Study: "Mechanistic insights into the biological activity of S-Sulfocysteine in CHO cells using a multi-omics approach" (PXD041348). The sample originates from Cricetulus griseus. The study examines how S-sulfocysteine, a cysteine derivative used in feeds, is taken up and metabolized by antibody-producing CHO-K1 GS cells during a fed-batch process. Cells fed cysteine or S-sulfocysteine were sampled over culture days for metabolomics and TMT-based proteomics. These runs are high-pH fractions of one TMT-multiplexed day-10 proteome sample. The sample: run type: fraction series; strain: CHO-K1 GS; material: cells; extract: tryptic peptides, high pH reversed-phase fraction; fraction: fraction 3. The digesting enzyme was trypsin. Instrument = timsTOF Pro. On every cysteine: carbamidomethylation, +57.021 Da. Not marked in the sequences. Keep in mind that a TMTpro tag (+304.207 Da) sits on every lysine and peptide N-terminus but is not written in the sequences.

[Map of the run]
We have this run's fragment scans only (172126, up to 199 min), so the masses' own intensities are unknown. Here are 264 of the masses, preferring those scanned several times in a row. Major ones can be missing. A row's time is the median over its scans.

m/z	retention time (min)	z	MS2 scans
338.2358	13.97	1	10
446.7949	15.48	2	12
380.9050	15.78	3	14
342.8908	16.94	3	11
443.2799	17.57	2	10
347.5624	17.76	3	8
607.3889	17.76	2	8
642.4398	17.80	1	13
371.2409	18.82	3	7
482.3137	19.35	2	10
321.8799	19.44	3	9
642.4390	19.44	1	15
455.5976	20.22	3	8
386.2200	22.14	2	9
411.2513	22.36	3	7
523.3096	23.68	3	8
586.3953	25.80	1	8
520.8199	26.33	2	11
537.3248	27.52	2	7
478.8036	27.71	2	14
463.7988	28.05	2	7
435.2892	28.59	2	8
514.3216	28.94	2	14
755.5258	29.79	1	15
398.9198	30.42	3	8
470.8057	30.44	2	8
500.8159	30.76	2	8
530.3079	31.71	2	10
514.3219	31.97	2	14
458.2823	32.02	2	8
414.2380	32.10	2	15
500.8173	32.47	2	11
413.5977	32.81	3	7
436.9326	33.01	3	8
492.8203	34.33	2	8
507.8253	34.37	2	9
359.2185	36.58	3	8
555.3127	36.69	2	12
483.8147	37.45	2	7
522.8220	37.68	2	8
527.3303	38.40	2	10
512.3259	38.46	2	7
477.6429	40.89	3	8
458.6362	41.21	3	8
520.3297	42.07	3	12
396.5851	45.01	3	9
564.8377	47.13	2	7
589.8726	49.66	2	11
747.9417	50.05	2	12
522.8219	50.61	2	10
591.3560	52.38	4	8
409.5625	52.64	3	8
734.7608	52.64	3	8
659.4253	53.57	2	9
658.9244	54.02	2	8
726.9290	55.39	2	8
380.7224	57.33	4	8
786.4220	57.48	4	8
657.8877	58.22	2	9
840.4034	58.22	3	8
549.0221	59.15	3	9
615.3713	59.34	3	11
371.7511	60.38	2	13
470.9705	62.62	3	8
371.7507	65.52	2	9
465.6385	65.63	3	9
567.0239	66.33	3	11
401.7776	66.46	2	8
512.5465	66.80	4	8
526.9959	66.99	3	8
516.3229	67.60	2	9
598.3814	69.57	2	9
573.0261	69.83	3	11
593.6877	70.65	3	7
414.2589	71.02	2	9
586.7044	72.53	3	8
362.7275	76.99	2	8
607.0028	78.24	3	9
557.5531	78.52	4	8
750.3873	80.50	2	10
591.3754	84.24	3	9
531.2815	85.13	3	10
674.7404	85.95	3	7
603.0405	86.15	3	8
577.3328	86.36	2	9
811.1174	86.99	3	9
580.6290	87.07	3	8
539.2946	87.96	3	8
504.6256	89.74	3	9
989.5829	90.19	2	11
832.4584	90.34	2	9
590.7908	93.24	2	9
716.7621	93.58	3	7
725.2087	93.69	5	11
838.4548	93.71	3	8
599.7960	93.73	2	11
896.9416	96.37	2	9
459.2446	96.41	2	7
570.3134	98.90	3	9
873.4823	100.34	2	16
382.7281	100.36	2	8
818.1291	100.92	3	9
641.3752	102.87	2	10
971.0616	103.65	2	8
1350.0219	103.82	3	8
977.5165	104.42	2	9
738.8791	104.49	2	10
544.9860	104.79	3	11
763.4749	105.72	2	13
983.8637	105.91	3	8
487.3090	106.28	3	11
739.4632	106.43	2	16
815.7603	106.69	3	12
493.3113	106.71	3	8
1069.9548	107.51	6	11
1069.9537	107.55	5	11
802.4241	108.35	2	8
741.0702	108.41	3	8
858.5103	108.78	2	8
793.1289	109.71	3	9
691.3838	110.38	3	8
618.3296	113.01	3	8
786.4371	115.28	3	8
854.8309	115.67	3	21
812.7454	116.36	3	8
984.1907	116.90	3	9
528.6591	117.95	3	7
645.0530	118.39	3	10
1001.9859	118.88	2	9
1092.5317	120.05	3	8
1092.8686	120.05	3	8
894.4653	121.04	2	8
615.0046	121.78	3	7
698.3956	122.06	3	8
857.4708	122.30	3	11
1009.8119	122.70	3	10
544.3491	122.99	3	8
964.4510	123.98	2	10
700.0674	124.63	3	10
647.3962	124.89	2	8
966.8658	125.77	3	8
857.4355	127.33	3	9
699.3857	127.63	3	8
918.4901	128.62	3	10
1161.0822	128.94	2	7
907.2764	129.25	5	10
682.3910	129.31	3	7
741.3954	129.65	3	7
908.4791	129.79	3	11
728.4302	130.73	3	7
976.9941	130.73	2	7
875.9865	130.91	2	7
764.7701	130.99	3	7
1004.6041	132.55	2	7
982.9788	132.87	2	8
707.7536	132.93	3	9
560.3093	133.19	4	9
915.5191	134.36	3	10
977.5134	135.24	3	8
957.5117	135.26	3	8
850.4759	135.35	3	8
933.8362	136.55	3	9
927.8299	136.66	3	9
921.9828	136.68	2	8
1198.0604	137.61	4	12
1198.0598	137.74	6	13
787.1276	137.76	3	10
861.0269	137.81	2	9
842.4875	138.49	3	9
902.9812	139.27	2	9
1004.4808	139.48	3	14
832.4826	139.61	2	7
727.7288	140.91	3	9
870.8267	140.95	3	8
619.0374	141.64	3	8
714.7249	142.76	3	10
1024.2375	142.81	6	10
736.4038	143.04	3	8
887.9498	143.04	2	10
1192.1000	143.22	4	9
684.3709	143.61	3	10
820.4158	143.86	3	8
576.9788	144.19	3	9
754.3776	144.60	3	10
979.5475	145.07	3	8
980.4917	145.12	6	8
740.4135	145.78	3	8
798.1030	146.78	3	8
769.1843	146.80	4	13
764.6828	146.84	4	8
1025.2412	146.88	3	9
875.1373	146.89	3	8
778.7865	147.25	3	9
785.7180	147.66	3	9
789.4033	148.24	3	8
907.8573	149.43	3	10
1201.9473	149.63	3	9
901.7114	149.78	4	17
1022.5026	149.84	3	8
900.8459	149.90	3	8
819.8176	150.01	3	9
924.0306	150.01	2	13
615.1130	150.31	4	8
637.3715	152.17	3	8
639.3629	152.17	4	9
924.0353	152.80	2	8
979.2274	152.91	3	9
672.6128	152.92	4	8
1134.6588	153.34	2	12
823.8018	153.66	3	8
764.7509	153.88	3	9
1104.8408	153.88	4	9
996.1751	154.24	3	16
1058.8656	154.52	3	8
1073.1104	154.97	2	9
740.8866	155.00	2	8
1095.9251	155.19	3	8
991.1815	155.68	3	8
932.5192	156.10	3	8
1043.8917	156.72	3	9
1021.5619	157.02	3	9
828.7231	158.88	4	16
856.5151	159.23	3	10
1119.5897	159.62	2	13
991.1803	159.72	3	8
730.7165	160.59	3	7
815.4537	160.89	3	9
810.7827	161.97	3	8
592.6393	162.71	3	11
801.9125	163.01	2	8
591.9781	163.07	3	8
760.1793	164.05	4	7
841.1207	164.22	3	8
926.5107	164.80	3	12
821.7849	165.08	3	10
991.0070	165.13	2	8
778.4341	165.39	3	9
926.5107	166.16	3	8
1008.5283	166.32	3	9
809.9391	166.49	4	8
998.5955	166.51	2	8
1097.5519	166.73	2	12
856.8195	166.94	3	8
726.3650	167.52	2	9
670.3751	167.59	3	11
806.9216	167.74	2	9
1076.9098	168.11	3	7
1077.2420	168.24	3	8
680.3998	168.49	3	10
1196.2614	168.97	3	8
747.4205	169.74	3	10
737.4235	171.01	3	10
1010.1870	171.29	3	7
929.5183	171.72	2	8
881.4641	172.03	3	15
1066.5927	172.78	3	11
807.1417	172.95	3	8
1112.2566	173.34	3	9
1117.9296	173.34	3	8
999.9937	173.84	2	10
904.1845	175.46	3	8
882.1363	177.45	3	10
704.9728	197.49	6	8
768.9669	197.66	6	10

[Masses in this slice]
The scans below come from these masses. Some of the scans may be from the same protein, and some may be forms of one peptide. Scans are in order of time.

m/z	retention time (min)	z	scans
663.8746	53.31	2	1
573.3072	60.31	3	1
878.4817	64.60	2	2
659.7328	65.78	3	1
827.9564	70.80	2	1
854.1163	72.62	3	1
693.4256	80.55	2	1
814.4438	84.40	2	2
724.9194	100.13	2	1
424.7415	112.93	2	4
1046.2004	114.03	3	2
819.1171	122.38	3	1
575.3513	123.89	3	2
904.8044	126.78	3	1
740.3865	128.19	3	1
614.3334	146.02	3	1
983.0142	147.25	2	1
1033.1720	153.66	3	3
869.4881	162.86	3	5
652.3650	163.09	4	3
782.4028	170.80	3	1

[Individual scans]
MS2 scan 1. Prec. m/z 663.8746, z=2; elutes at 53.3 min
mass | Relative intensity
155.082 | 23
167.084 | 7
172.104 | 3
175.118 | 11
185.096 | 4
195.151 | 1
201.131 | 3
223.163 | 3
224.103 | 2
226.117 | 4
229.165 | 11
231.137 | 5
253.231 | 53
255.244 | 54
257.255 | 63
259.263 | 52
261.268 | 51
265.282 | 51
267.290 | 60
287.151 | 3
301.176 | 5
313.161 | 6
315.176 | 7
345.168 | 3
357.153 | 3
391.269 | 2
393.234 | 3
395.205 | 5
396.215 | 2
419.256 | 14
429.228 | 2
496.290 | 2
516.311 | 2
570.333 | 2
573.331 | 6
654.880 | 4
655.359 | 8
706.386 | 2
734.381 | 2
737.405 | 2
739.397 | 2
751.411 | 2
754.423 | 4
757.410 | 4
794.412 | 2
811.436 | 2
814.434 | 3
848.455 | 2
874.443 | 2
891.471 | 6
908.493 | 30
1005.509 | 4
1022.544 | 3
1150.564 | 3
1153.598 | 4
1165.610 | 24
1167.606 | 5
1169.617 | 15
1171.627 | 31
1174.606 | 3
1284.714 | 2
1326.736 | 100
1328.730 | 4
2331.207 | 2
Likeliest peptide: NPGPSGPQLR - very likely
From: Syntaxin-12 (Stx12, G3H204)
Marked peaks: 1326.736 [prec], 908.493 [y9], 419.256 [b1], 175.118 [y1], 655.359 [prec-NH3 2+], 573.331 [b3], 891.471 [y9-NH3], 754.423 [y7], 757.410 [b5], 814.434 [b6], 811.436 [y8], 794.412 [y8-NH3], 739.397 [b5-H2O], 570.333 [y5], 516.311 [b2], 496.290 [y4-NH3]

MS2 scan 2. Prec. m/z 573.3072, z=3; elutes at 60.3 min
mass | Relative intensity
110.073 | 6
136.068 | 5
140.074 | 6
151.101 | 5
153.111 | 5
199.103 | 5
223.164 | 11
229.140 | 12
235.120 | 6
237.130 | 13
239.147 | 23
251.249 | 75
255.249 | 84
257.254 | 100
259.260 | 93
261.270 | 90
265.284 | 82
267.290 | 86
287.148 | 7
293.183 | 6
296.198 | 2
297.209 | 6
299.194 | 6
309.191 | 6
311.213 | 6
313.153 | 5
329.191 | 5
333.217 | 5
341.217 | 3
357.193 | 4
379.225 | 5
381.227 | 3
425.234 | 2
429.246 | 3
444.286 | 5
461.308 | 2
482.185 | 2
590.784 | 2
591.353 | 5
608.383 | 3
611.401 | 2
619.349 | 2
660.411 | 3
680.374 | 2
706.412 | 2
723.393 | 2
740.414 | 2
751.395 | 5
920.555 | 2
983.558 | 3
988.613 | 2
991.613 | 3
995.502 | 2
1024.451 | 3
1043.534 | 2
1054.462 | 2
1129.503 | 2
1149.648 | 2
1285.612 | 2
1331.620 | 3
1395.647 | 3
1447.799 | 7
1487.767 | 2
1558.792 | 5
Likeliest peptide: RFCPEADSK - likely
From: Golgi apparatus protein 1 (GLG1, Q9Z1E9), if the peptide is right
Marked peaks: 751.395 [b3-NH3], 591.353 [b2-NH3], 608.383 [b2], 740.414 [a3], 590.784 [b7 2+], 461.308 [b1], 706.412 [y4-H2O]

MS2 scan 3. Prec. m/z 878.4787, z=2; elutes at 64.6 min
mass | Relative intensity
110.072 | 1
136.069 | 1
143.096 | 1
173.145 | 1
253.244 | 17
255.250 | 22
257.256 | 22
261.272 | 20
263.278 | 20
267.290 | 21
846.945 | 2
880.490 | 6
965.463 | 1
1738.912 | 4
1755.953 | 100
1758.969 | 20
Likeliest peptide: CPTSQQEGLK - toss-up
From: Collagen alpha-1(XVI) chain (Col16a1, A0A9J7FB24), if the peptide is right
Marked peaks: 1755.953 [prec]

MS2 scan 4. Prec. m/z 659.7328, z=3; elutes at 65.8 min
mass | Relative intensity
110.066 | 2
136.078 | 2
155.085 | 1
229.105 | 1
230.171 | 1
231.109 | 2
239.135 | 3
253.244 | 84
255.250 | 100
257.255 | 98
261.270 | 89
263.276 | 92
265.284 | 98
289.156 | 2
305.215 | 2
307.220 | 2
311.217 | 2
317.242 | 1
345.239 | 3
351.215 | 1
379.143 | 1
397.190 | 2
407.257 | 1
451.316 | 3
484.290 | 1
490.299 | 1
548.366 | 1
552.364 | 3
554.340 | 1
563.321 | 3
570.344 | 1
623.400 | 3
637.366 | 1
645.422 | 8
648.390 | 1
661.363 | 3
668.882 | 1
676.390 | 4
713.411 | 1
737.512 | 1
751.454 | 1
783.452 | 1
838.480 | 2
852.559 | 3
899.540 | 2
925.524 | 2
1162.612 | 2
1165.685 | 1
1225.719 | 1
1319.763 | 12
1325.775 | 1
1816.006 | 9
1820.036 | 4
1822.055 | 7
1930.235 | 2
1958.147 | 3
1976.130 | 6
Likeliest peptide: KDSLSSQATK - very likely
From: WD repeat-containing protein 91 (Wdr91, A0A8C2MVL0)
Marked peaks: 451.316 [y1], 623.400 [y3], 563.321 [y8 2+], 552.364 [y2], 925.524 [y6], 838.480 [y5], 713.411 [b8 2+], 751.454 [y4], 668.882 [b7-H2O 2+], 570.344 [b5 2+], 737.512 [b1]

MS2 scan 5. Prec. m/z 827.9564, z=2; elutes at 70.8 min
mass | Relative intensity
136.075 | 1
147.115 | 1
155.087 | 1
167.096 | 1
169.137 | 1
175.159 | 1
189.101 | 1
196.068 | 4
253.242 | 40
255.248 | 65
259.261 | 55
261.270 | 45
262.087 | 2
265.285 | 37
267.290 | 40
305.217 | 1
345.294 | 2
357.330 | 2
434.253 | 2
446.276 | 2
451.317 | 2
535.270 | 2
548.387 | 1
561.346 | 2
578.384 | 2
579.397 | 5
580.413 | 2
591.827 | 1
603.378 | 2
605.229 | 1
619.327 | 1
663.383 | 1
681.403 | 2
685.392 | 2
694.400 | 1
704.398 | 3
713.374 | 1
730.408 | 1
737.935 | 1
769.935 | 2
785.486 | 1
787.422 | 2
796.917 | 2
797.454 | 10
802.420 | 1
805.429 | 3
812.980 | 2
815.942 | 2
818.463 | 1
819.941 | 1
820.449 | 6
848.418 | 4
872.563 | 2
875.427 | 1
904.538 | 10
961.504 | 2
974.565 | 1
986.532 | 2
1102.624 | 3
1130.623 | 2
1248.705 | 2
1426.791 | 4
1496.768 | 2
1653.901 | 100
Likeliest peptide: ACTNPIDQK - toss-up
From: General transcription factor 3C polypeptide 5 isoform X5 (Gtf3c5, A0A9J7JMF5), if the peptide is right
Marked peaks: 904.538 [y5], 848.418 [b5], 451.317 [y1], 961.504 [b6], 694.400 [y3]

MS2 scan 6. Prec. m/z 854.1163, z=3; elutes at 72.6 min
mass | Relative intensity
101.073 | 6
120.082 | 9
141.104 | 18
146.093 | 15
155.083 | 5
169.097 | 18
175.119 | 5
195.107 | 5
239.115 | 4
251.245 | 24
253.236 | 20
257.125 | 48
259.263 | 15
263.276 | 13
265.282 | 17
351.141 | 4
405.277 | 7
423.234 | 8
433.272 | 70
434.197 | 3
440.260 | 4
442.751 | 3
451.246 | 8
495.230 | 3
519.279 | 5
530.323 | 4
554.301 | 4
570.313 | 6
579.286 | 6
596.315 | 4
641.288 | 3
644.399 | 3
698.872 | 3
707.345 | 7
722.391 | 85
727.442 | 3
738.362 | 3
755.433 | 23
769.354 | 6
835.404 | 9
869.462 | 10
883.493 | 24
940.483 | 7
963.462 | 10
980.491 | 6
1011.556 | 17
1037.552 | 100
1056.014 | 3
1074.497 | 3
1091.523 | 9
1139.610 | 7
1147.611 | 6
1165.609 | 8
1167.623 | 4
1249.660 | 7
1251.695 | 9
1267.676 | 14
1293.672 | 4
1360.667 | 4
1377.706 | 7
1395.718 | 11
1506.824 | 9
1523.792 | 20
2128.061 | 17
Likeliest peptide: QPPQQQQQQQPAFPAGGPPAR - near certain
From: Golgi apparatus protein 1 (GLG1, Q9Z1E9)
Marked peaks: 1037.552 [y11], 722.391 [y8], 433.272 [b1], 257.125 [internal QQ], 883.493 [b5], 755.433 [b4], 1523.792 [b10], 169.097 [internal PA], 1011.556 [b6], 2128.061 [y20], 1267.676 [b8], 1395.718 [b9], 869.462 [y9], 120.082 [imm(F)], 1165.609 [y12], 423.234 [y4-NH3], 405.277 [a1], 1377.706 [b9-H2O], 1139.610 [b7], 707.345 [internal PPQQQQ], 1249.660 [b8-H2O], 940.483 [y10], 579.286 [internal PPQQQ], 175.119 [y1], 519.279 [y11 2+], 155.083 [internal GP], 554.301 [y6], 1293.672 [y13], 530.323 [b2], 440.260 [y4], 1056.014 [y20-NH3 2+], 727.442 [a4]

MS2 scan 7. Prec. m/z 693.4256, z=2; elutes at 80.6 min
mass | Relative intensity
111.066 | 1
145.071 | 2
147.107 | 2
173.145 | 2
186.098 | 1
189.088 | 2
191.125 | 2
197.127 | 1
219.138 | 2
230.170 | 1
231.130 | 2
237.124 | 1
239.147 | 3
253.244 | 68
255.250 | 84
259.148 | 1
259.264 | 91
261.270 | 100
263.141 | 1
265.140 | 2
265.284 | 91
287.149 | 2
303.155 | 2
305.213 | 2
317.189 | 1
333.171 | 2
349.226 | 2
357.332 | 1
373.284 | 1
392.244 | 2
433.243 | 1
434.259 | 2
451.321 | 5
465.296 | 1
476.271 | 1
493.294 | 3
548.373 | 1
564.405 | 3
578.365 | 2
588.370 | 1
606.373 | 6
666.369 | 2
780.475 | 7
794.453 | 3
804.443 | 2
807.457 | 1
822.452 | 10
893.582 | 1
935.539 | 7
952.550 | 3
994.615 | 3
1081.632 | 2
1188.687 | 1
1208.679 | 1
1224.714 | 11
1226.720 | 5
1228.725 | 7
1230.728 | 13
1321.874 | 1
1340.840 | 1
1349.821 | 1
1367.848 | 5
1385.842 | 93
Likeliest peptide: STISEIK - very likely
From: Golgi apparatus protein 1 (GLG1, Q9Z1E9)
Marked peaks: 1385.842 [prec], 822.452 [b5], 935.539 [b6], 780.475 [y4], 606.373 [b3], 451.321 [y1], 794.453 [a5], 994.615 [y6], 493.294 [b2], 564.405 [y2], 804.443 [b5-H2O], 392.244 [b1], 305.213 [cleaved tag], 465.296 [a2], 588.370 [b3-H2O]

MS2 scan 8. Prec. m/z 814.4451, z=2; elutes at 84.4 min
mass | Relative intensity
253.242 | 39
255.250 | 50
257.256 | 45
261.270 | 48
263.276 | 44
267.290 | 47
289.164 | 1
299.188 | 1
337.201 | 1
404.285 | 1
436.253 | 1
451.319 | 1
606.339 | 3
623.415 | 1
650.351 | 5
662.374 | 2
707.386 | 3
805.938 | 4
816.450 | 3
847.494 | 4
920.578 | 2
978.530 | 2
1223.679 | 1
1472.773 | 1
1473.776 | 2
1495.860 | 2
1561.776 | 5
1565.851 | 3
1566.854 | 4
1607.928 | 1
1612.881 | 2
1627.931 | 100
Likeliest peptide: MVDMPANNK - very likely
From: Methyltransferase-like 26 (Mettl26, G3HBT8)
Marked peaks: 650.351 [b3], 847.494 [y5], 805.938 [prec-NH3 2+], 978.530 [y6], 662.374 [y3-NH3], 436.253 [b1], 451.319 [y1]

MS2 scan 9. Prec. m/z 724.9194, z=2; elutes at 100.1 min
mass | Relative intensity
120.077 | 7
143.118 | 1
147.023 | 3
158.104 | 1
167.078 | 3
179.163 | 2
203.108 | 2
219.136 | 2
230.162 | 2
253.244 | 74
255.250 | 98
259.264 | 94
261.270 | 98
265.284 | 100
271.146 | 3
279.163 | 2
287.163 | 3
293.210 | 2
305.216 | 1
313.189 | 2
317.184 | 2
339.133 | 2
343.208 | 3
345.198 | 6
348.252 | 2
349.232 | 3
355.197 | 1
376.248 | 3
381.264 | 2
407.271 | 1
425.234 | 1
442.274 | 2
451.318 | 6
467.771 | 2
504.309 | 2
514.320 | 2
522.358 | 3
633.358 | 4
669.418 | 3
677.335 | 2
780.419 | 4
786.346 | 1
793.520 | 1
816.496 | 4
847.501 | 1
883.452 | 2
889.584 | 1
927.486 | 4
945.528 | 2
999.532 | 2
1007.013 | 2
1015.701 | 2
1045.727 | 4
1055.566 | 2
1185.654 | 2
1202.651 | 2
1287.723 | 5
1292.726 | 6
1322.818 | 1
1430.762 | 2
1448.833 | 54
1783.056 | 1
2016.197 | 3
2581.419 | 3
Likeliest peptide: AQEFFAK - very likely
From: WD repeat-containing protein 91 (Wdr91, A0A8C2MVL0)
Marked peaks: 1448.833 [prec], 451.318 [y1], 816.496 [y4], 633.358 [b3], 927.486 [b5], 780.419 [b4], 376.248 [b1], 669.418 [y3], 522.358 [y2], 504.309 [b2], 1055.566 [y6-H2O], 945.528 [y5], 348.252 [a1], 305.216 [cleaved tag]

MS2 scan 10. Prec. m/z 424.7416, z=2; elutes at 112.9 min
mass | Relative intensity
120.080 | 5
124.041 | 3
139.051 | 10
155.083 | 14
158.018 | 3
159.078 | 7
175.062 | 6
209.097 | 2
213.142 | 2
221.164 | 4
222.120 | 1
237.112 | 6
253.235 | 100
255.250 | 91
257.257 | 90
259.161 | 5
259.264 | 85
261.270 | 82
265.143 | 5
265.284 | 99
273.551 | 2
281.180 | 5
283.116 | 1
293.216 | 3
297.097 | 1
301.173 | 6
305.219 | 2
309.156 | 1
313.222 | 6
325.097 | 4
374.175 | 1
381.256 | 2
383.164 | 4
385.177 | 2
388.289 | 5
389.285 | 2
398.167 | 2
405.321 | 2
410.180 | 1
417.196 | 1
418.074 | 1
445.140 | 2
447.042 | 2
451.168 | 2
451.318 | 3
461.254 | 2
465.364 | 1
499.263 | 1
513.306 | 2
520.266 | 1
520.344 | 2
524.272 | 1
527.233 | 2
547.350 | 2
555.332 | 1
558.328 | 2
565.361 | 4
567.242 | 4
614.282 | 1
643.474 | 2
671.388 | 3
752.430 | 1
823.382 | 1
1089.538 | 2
Likeliest peptide: not identified

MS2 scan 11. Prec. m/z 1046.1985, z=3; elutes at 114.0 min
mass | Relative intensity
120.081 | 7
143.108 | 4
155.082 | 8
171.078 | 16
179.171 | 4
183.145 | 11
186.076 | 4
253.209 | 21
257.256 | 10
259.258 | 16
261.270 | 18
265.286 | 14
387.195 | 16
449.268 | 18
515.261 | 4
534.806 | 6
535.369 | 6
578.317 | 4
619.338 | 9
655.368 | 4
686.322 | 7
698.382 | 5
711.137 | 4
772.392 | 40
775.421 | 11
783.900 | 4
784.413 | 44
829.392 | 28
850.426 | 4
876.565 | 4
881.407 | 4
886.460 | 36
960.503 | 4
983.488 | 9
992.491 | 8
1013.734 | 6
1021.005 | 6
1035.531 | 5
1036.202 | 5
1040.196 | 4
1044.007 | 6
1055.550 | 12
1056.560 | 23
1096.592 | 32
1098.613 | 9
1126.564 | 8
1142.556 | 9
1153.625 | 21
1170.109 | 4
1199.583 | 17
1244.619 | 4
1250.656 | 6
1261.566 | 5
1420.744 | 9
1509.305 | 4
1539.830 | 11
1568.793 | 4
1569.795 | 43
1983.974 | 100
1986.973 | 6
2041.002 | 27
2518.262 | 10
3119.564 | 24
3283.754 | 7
Likeliest peptide: GSP(ox)GPP(ox)GPIGPP(ox)GFP(ox)GTVGSP(ox)GLP(ox)GLQGER - long shot
From: Collagen alpha-1(XVI) chain (Col16a1, A0A9J7FB24), if the peptide is right
Marked peaks: 1983.974 [y20], 1569.795 [y16], 772.392 [y7], 886.460 [b7], 1096.592 [b9], 2041.002 [y21], 1153.625 [b10], 449.268 [b2], 171.078 [internal P(ox)G], 1055.550 [y10], 2518.262 [y26], 619.338 [b4], 983.488 [y20-H2O 2+], 1420.744 [b13], 992.491 [y20 2+], 155.082 [internal GP], 120.081 [imm(F)], 1250.656 [b11], 1021.005 [y21 2+], 698.382 [b5-H2O], 1568.793 [prec 2+], 1040.196 [prec-H2O 3+], 850.426 [y17-NH3 2+]

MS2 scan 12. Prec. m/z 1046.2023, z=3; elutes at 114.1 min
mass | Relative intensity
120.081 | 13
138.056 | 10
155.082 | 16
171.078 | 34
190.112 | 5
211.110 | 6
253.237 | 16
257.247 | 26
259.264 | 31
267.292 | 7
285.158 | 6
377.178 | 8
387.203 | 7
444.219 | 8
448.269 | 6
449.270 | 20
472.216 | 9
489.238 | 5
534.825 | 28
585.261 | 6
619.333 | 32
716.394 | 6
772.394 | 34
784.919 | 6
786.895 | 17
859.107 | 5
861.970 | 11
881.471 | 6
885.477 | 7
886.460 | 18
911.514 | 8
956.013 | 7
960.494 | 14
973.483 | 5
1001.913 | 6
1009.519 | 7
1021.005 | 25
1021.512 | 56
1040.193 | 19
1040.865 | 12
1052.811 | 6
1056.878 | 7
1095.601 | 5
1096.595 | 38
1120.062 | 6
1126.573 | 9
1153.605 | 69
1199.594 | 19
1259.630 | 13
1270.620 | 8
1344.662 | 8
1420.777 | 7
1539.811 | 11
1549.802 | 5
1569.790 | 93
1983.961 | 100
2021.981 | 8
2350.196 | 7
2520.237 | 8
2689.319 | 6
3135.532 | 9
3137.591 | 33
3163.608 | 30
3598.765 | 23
Likeliest peptide: GSP(ox)GPP(ox)GPIGPP(ox)GFP(ox)GTVGSP(ox)GLP(ox)GLQGER - long shot
From: Collagen alpha-1(XVI) chain (Col16a1, A0A9J7FB24), if the peptide is right
Marked peaks: 1983.961 [y20], 1569.790 [y16], 1153.605 [b10], 1021.512 [y21 2+ isotope], 1096.595 [b9], 171.078 [internal P(ox)G], 772.394 [y7], 619.333 [b4], 1021.005 [y21 2+], 449.270 [b2], 1040.193 [prec-H2O 3+], 1199.594 [y12], 886.460 [b7], 155.082 [internal GP], 1259.630 [y26 2+], 120.081 [imm(F)], 472.216 [y4-NH3], 1344.662 [y28 2+], 885.477 [y8], 716.394 [b5], 489.238 [y4], 1549.802 [b14-H2O]

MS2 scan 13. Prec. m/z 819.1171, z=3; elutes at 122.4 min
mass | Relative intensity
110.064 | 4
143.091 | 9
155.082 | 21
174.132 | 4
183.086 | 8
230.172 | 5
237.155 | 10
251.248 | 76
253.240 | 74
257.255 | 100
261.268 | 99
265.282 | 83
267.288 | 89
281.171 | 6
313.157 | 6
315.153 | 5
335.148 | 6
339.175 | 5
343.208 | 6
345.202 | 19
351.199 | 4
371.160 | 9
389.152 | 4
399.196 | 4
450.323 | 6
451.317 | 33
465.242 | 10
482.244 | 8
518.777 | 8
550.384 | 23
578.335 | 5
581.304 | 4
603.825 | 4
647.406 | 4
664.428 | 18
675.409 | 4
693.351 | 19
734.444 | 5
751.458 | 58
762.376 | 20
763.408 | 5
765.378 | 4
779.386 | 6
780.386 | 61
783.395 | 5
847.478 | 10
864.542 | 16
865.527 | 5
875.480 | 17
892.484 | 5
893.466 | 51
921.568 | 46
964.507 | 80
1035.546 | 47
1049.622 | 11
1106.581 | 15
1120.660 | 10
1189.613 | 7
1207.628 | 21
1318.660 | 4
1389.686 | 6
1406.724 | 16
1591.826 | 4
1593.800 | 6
Likeliest peptide: CLDSIAAATQAQGLSNVK - near certain
From: Methyltransferase-like 26 (Mettl26, G3HBT8)
Marked peaks: 964.507 [b6], 780.386 [b4], 751.458 [y4], 893.466 [b5], 1035.546 [b7], 921.568 [y6], 451.317 [y1], 550.384 [y2], 1207.628 [b9], 762.376 [b4-H2O], 693.351 [b3], 664.428 [y3], 864.542 [y5], 1406.724 [b11], 1106.581 [b8], 1049.622 [y7], 465.242 [b1], 1120.660 [y8], 1189.613 [b9-H2O], 1389.686 [b11-NH3], 734.444 [y4-NH3], 578.335 [b2], 1591.826 [b13], 647.406 [y3-NH3], 1318.660 [b10-NH3]

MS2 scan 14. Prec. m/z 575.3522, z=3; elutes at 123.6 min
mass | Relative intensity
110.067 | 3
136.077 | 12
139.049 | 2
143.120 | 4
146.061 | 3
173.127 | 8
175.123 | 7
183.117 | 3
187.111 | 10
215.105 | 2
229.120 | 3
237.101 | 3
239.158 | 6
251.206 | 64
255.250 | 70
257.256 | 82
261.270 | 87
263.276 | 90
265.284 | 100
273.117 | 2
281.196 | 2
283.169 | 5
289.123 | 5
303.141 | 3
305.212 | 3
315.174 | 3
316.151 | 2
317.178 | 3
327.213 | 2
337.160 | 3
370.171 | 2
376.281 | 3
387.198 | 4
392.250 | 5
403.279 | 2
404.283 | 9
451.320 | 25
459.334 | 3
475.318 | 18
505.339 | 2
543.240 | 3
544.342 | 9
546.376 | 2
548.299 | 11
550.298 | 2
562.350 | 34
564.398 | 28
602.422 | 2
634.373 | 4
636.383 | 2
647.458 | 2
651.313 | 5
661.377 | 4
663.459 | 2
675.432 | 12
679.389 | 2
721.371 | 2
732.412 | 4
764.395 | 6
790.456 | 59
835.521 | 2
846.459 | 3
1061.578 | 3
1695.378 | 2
Likeliest peptide: VASLDVDGVIK - near certain
From: WD repeat-containing protein 91 (Wdr91, A0A8C2MVL0)
Marked peaks: 790.456 [b5], 562.350 [b3], 564.398 [y2], 451.320 [y1], 475.318 [b2], 675.432 [b4], 404.283 [b1], 544.342 [b3-H2O], 305.212 [cleaved tag], 376.281 [a1], 1061.578 [b8], 835.521 [y5], 316.151 [internal SLD]

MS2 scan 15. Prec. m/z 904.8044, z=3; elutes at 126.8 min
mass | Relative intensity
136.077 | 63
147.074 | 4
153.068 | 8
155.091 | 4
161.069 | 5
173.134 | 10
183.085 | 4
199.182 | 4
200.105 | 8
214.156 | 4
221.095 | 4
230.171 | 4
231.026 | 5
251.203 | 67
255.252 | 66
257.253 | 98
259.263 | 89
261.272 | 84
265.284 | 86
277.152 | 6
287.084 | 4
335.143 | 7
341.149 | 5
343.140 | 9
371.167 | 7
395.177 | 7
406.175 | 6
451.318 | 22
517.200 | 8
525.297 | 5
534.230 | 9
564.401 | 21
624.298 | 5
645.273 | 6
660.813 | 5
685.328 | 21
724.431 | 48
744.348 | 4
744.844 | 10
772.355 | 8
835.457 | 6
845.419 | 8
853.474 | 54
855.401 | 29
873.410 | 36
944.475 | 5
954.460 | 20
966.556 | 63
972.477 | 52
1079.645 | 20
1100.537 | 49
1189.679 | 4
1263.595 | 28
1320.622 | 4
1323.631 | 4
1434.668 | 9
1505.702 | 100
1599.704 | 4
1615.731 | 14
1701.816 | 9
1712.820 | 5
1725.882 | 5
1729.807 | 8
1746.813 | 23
Likeliest peptide: GYCSTVQYGNAQIIECLK - near certain
From: Golgi apparatus protein 1 (GLG1, Q9Z1E9)
Marked peaks: 1505.702 [b11], 136.077 [imm(Y)], 966.556 [y5], 853.474 [y4], 972.477 [b6], 1100.537 [b7], 724.431 [y3], 873.410 [b5], 855.401 [b5-H2O], 1263.595 [b8], 1746.813 [b13], 451.318 [y1], 685.328 [b3], 564.401 [y2], 954.460 [b6-H2O], 1079.645 [y6], 1615.731 [b12-H2O], 1434.668 [b10], 772.355 [b4], 1729.807 [b13-NH3], 371.167 [internal GNAQ], 835.457 [y4-H2O], 944.475 [a6], 525.297 [b2], 1189.679 [y7-H2O], 1320.622 [b9]

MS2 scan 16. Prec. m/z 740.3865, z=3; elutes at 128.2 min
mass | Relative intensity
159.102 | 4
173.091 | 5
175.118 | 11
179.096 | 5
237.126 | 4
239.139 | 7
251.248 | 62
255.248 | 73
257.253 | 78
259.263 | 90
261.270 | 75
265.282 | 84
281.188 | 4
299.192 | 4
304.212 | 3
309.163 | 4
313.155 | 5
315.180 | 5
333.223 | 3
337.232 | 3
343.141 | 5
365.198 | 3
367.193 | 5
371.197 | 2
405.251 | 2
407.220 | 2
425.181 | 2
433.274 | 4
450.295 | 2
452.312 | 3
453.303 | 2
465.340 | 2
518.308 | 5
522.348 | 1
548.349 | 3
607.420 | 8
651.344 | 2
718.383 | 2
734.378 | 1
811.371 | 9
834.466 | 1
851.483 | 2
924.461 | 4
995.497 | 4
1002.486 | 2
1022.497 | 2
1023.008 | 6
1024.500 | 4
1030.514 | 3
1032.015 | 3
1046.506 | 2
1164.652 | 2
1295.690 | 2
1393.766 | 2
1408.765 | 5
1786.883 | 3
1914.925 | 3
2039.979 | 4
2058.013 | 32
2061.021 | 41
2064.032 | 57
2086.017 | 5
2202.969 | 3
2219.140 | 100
Likeliest peptide: QMSCLMEALEDKR - very likely
From: Golgi apparatus protein 1 (GLG1, Q9Z1E9)
Marked peaks: 2219.140 [prec], 175.118 [y1], 811.371 [b4], 607.420 [y2], 1023.008 [b12 2+], 1408.765 [y9], 518.308 [y6 2+], 433.274 [b1], 924.461 [b5], 1786.883 [y12], 304.212 [y2 2+], 1164.652 [y7], 651.344 [b3], 851.483 [y4], 1295.690 [y8], 734.378 [prec-H2O 3+], 834.466 [y4-NH3]

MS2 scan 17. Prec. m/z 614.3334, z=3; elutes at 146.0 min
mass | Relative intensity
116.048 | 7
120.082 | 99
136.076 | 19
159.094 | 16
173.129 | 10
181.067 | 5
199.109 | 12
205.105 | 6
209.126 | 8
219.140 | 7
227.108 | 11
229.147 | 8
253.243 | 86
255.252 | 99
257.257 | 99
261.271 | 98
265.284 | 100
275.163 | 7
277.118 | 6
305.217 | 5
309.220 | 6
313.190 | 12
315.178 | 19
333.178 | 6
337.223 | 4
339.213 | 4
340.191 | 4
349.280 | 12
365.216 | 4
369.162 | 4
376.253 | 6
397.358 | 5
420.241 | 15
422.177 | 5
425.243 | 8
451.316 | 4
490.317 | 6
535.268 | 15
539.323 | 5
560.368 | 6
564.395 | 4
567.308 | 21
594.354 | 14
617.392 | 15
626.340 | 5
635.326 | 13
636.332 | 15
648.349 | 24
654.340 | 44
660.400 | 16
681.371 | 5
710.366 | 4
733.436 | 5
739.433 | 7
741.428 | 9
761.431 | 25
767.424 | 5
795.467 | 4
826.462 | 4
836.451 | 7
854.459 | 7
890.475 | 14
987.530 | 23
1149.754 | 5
Likeliest peptide: DFSLSPEIILSCR - near certain
From: Golgi apparatus protein 1 (GLG1, Q9Z1E9)
Marked peaks: 120.082 [imm(F)], 654.340 [b3], 761.431 [y6], 648.349 [y5], 987.530 [y8], 567.308 [b2], 420.241 [b1], 636.332 [b3-H2O], 535.268 [y4], 890.475 [y7], 836.451 [b5-H2O], 854.459 [b5], 739.433 [a4], 626.340 [a3], 767.424 [b4], 422.177 [y3], 826.462 [a5]

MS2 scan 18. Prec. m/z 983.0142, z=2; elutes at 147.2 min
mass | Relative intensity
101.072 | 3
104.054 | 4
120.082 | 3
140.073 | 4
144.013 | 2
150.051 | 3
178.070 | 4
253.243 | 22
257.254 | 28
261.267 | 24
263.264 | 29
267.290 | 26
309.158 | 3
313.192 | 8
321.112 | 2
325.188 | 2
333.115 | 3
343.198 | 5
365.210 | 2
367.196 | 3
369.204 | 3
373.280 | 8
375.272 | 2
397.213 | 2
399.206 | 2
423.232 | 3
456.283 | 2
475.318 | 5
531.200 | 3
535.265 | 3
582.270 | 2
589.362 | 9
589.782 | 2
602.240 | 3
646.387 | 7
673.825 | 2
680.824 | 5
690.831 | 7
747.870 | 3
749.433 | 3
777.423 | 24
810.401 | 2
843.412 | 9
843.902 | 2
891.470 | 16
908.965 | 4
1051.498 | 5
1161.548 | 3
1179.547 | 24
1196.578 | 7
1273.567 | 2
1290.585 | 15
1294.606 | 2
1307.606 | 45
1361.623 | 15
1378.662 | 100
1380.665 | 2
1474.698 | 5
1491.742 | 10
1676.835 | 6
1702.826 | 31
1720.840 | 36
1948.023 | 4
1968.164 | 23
Likeliest peptide: GNLGMNCQQALQTLI - near certain
From: Golgi apparatus protein 1 (GLG1, Q9Z1E9)
Marked peaks: 1378.662 [b10], 1307.606 [b9], 1720.840 [b13], 1702.826 [b13-H2O], 777.423 [b5], 1179.547 [b8], 891.470 [b6], 1290.585 [b9-NH3], 1361.623 [b10-NH3], 1491.742 [b11], 589.362 [b3], 646.387 [b4], 1474.698 [b11-NH3], 1051.498 [b7], 343.198 [internal LQT], 104.054 [imm(M)], 101.072 [imm(Q)], 749.433 [a5], 531.200 [internal NCQQ], 1161.548 [b8-H2O], 456.283 [y4-H2O], 325.188 [internal LQT-H2O]

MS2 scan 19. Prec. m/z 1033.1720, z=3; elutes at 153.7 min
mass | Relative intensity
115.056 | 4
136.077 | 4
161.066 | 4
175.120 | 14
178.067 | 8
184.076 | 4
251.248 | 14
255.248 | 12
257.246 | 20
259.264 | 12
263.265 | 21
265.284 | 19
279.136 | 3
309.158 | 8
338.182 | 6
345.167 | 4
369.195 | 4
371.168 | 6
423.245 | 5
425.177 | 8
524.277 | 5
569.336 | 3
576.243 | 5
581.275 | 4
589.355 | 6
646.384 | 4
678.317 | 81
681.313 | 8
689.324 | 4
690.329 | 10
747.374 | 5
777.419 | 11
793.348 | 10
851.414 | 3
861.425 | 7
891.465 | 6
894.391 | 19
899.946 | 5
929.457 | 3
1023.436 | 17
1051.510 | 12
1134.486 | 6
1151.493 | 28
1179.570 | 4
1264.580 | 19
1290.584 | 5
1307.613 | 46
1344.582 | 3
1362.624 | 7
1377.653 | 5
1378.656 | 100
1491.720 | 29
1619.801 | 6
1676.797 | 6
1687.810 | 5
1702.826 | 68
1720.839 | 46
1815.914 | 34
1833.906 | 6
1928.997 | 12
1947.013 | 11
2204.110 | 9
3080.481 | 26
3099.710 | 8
Relative to scan 18, the neutral mass is about 1132.48 Da heavier. Recurring here: that scan's b5, b6, b7, b8, b9, b10, b11 and b13.
Likeliest peptide: GNLGMNCQQALQTLIQETDPGADYR - near certain
From: Golgi apparatus protein 1 (GLG1, Q9Z1E9)
Marked peaks: 1378.656 [b10], 678.317 [y6], 1702.826 [b13-H2O], 1720.839 [b13], 1307.613 [b9], 1815.914 [b14-H2O], 1491.720 [b11], 1151.493 [y10], 894.391 [y8], 1264.580 [y11], 1023.436 [y9], 175.120 [y1], 1051.510 [b7], 1928.997 [b15-H2O], 1947.013 [b15], 777.419 [b5], 793.348 [y7], 2204.110 [b17], 1134.486 [y10-NH3], 891.465 [b6], 589.355 [b3], 1619.801 [b12], 1833.906 [b14], 338.182 [y2], 1377.653 [y12], 1290.584 [b9-NH3], 576.243 [y10 2+], 1179.570 [b8], 136.077 [imm(Y)], 581.275 [y5], 646.384 [b4], 689.324 [y12 2+], 851.414 [y15-H2O 2+]

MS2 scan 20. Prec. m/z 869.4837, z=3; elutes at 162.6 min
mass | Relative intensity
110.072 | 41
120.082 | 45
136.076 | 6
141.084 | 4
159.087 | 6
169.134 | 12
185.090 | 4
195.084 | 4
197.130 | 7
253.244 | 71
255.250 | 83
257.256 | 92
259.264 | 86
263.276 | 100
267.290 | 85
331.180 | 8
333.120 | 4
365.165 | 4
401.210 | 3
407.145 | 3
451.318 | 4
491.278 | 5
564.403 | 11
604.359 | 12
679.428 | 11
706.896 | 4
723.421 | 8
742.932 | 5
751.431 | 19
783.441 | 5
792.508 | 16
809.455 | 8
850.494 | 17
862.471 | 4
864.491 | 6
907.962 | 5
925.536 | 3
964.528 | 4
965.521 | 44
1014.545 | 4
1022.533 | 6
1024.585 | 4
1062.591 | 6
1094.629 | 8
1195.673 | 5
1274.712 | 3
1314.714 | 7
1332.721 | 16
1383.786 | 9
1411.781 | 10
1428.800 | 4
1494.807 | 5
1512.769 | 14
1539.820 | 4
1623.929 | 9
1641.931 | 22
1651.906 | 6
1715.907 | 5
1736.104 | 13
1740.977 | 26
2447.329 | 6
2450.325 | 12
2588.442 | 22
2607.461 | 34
Likeliest peptide: ADIFVDPVLHTACALDIK - near certain
From: Golgi apparatus protein 1 (GLG1, Q9Z1E9)
Marked peaks: 120.082 [imm(F)], 965.521 [b6], 110.072 [imm(H)], 1641.931 [y12], 751.431 [b4], 850.494 [b5], 792.508 [y4], 1332.721 [y9], 604.359 [b3], 679.428 [y3], 564.403 [y2], 1411.781 [b10], 1383.786 [a10], 1623.929 [y12-H2O], 723.421 [y10 2+], 1094.629 [y7], 1314.714 [y9-H2O], 1062.591 [b7], 491.278 [b2], 1195.673 [y8], 1494.807 [b11-H2O], 907.962 [b14 2+], 783.441 [b12-H2O 2+], 1428.800 [y10-NH3], 451.318 [y1], 964.528 [b15 2+], 333.120 [internal TAC], 1274.712 [b9]

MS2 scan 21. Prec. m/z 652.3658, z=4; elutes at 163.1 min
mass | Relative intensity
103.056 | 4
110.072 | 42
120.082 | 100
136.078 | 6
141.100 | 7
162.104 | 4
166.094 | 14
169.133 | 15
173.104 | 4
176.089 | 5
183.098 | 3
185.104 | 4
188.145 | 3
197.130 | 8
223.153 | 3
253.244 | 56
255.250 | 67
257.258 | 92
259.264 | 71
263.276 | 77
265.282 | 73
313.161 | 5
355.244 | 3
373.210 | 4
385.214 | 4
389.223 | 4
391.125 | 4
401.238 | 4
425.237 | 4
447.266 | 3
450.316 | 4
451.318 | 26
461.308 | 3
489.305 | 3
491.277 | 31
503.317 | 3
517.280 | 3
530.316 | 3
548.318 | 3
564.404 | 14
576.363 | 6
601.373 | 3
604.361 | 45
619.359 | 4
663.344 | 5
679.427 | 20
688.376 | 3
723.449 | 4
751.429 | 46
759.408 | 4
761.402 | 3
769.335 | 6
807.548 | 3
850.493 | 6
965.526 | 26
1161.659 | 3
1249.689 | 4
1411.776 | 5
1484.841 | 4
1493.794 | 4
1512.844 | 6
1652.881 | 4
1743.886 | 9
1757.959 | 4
The same neutral mass as scan 20, at another charge and at about the same time. The peaks in common include that scan's b3, b4, b5, b6, b10, y1, y2 and y3.
Likeliest peptide: ADIFVDPVLHTACALDIK - near certain
From: Golgi apparatus protein 1 (GLG1, Q9Z1E9)
Marked peaks: 120.082 [imm(F)], 751.429 [b4], 604.361 [b3], 110.072 [imm(H)], 491.277 [b2], 965.526 [b6], 451.318 [y1], 679.427 [y3], 564.404 [y2], 1743.886 [b13], 576.363 [a3], 1512.844 [b11], 850.493 [b5], 1411.776 [b10], 619.359 [y14 3+], 425.237 [internal DPVL], 1484.841 [a11], 548.318 [internal PVLHT], 1161.659 [b8]

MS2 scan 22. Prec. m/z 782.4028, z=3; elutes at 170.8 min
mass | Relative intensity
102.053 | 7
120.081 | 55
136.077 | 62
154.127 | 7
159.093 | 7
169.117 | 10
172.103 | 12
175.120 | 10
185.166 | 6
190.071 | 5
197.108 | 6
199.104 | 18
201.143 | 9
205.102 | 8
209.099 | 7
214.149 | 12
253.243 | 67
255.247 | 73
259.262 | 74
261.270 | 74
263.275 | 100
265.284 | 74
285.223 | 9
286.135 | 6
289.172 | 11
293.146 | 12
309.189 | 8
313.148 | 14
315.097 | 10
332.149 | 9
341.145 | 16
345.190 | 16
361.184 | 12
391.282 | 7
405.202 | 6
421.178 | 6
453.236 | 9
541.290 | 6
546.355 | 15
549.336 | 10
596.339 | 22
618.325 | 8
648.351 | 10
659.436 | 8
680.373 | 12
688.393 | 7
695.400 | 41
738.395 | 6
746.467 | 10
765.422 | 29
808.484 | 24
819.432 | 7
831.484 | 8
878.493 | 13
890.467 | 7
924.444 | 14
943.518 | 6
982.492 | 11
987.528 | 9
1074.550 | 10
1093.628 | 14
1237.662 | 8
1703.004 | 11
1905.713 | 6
Relative to scan 17, the neutral mass is about 504.21 Da heavier. Recurring here: that scan's y5, y7 and y8. Shifted by that mass: that scan's b1 to 924.444 (b5 here).
Likeliest peptide: MLMEDFSLSPEIILSCR - very likely
From: Golgi apparatus protein 1 (GLG1, Q9Z1E9)
Marked peaks: 120.081 [imm(F)], 924.444 [b5], 680.373 [b3], 1074.550 [y9], 648.351 [y5], 549.336 [b2], 175.120 [y1], 987.528 [y8], 890.467 [y7], 102.053 [imm(E)]

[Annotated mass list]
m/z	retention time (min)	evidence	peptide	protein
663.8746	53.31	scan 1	NPGPSGPQLR	Stx12
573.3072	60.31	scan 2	RFCPEADSK (uncertain)	GLG1, if the peptide is right
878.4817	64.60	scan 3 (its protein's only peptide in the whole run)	CPTSQQEGLK (uncertain)	Col16a1, if the peptide is right (rests on one peptide)
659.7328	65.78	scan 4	KDSLSSQATK	Wdr91
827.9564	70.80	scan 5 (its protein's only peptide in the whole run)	ACTNPIDQK (uncertain)	Gtf3c5, if the peptide is right (rests on one peptide)
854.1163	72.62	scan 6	QPPQQQQQQQPAFPAGGPPAR	GLG1
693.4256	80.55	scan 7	STISEIK	GLG1
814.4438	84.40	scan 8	MVDMPANNK	Mettl26
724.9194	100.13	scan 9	AQEFFAK	Wdr91
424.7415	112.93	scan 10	unknown	-
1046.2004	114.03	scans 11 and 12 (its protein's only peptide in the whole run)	GSP(ox)GPP(ox)GPIGPP(ox)GFP(ox)GTVGSP(ox)GLP(ox)GLQGER (only a guess)	Col16a1, if the peptide is right (rests on one peptide)
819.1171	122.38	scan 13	CLDSIAAATQAQGLSNVK	Mettl26
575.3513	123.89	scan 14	VASLDVDGVIK	Wdr91
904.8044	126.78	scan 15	GYCSTVQYGNAQIIECLK	GLG1
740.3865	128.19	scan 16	QMSCLMEALEDKR	GLG1
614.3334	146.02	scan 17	DFSLSPEIILSCR	GLG1
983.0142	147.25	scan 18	GNLGMNCQQALQTLI	GLG1
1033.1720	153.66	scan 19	GNLGMNCQQALQTLIQETDPGADYR	GLG1
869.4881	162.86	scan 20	ADIFVDPVLHTACALDIK	GLG1
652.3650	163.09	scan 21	ADIFVDPVLHTACALDIK	GLG1
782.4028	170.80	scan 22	MLMEDFSLSPEIILSCR	GLG1

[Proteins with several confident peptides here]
- Scans 4, 9 and 14: 3 peptides of WD repeat-containing protein 91 (Wdr91, A0A8C2MVL0). These scans cover residues 108-114, 291-300 and 421-431 of its 745 residues.
- Scans 6, 7, 15, 16, 17, 18, 19, 20, 21 and 22: 9 peptides of Golgi apparatus protein 1 (GLG1, Q9Z1E9). These scans cover residues 58-78, 163-169, 410-426, 455-479, 813-830, 1040-1057 and 1070-1082 of its 1160 residues. Scan 2 may belong here too.
- Scans 8 and 13: 2 peptides of Methyltransferase-like 26 (Mettl26, G3HBT8). These scans cover residues 63-80 and 189-197 of its 204 residues.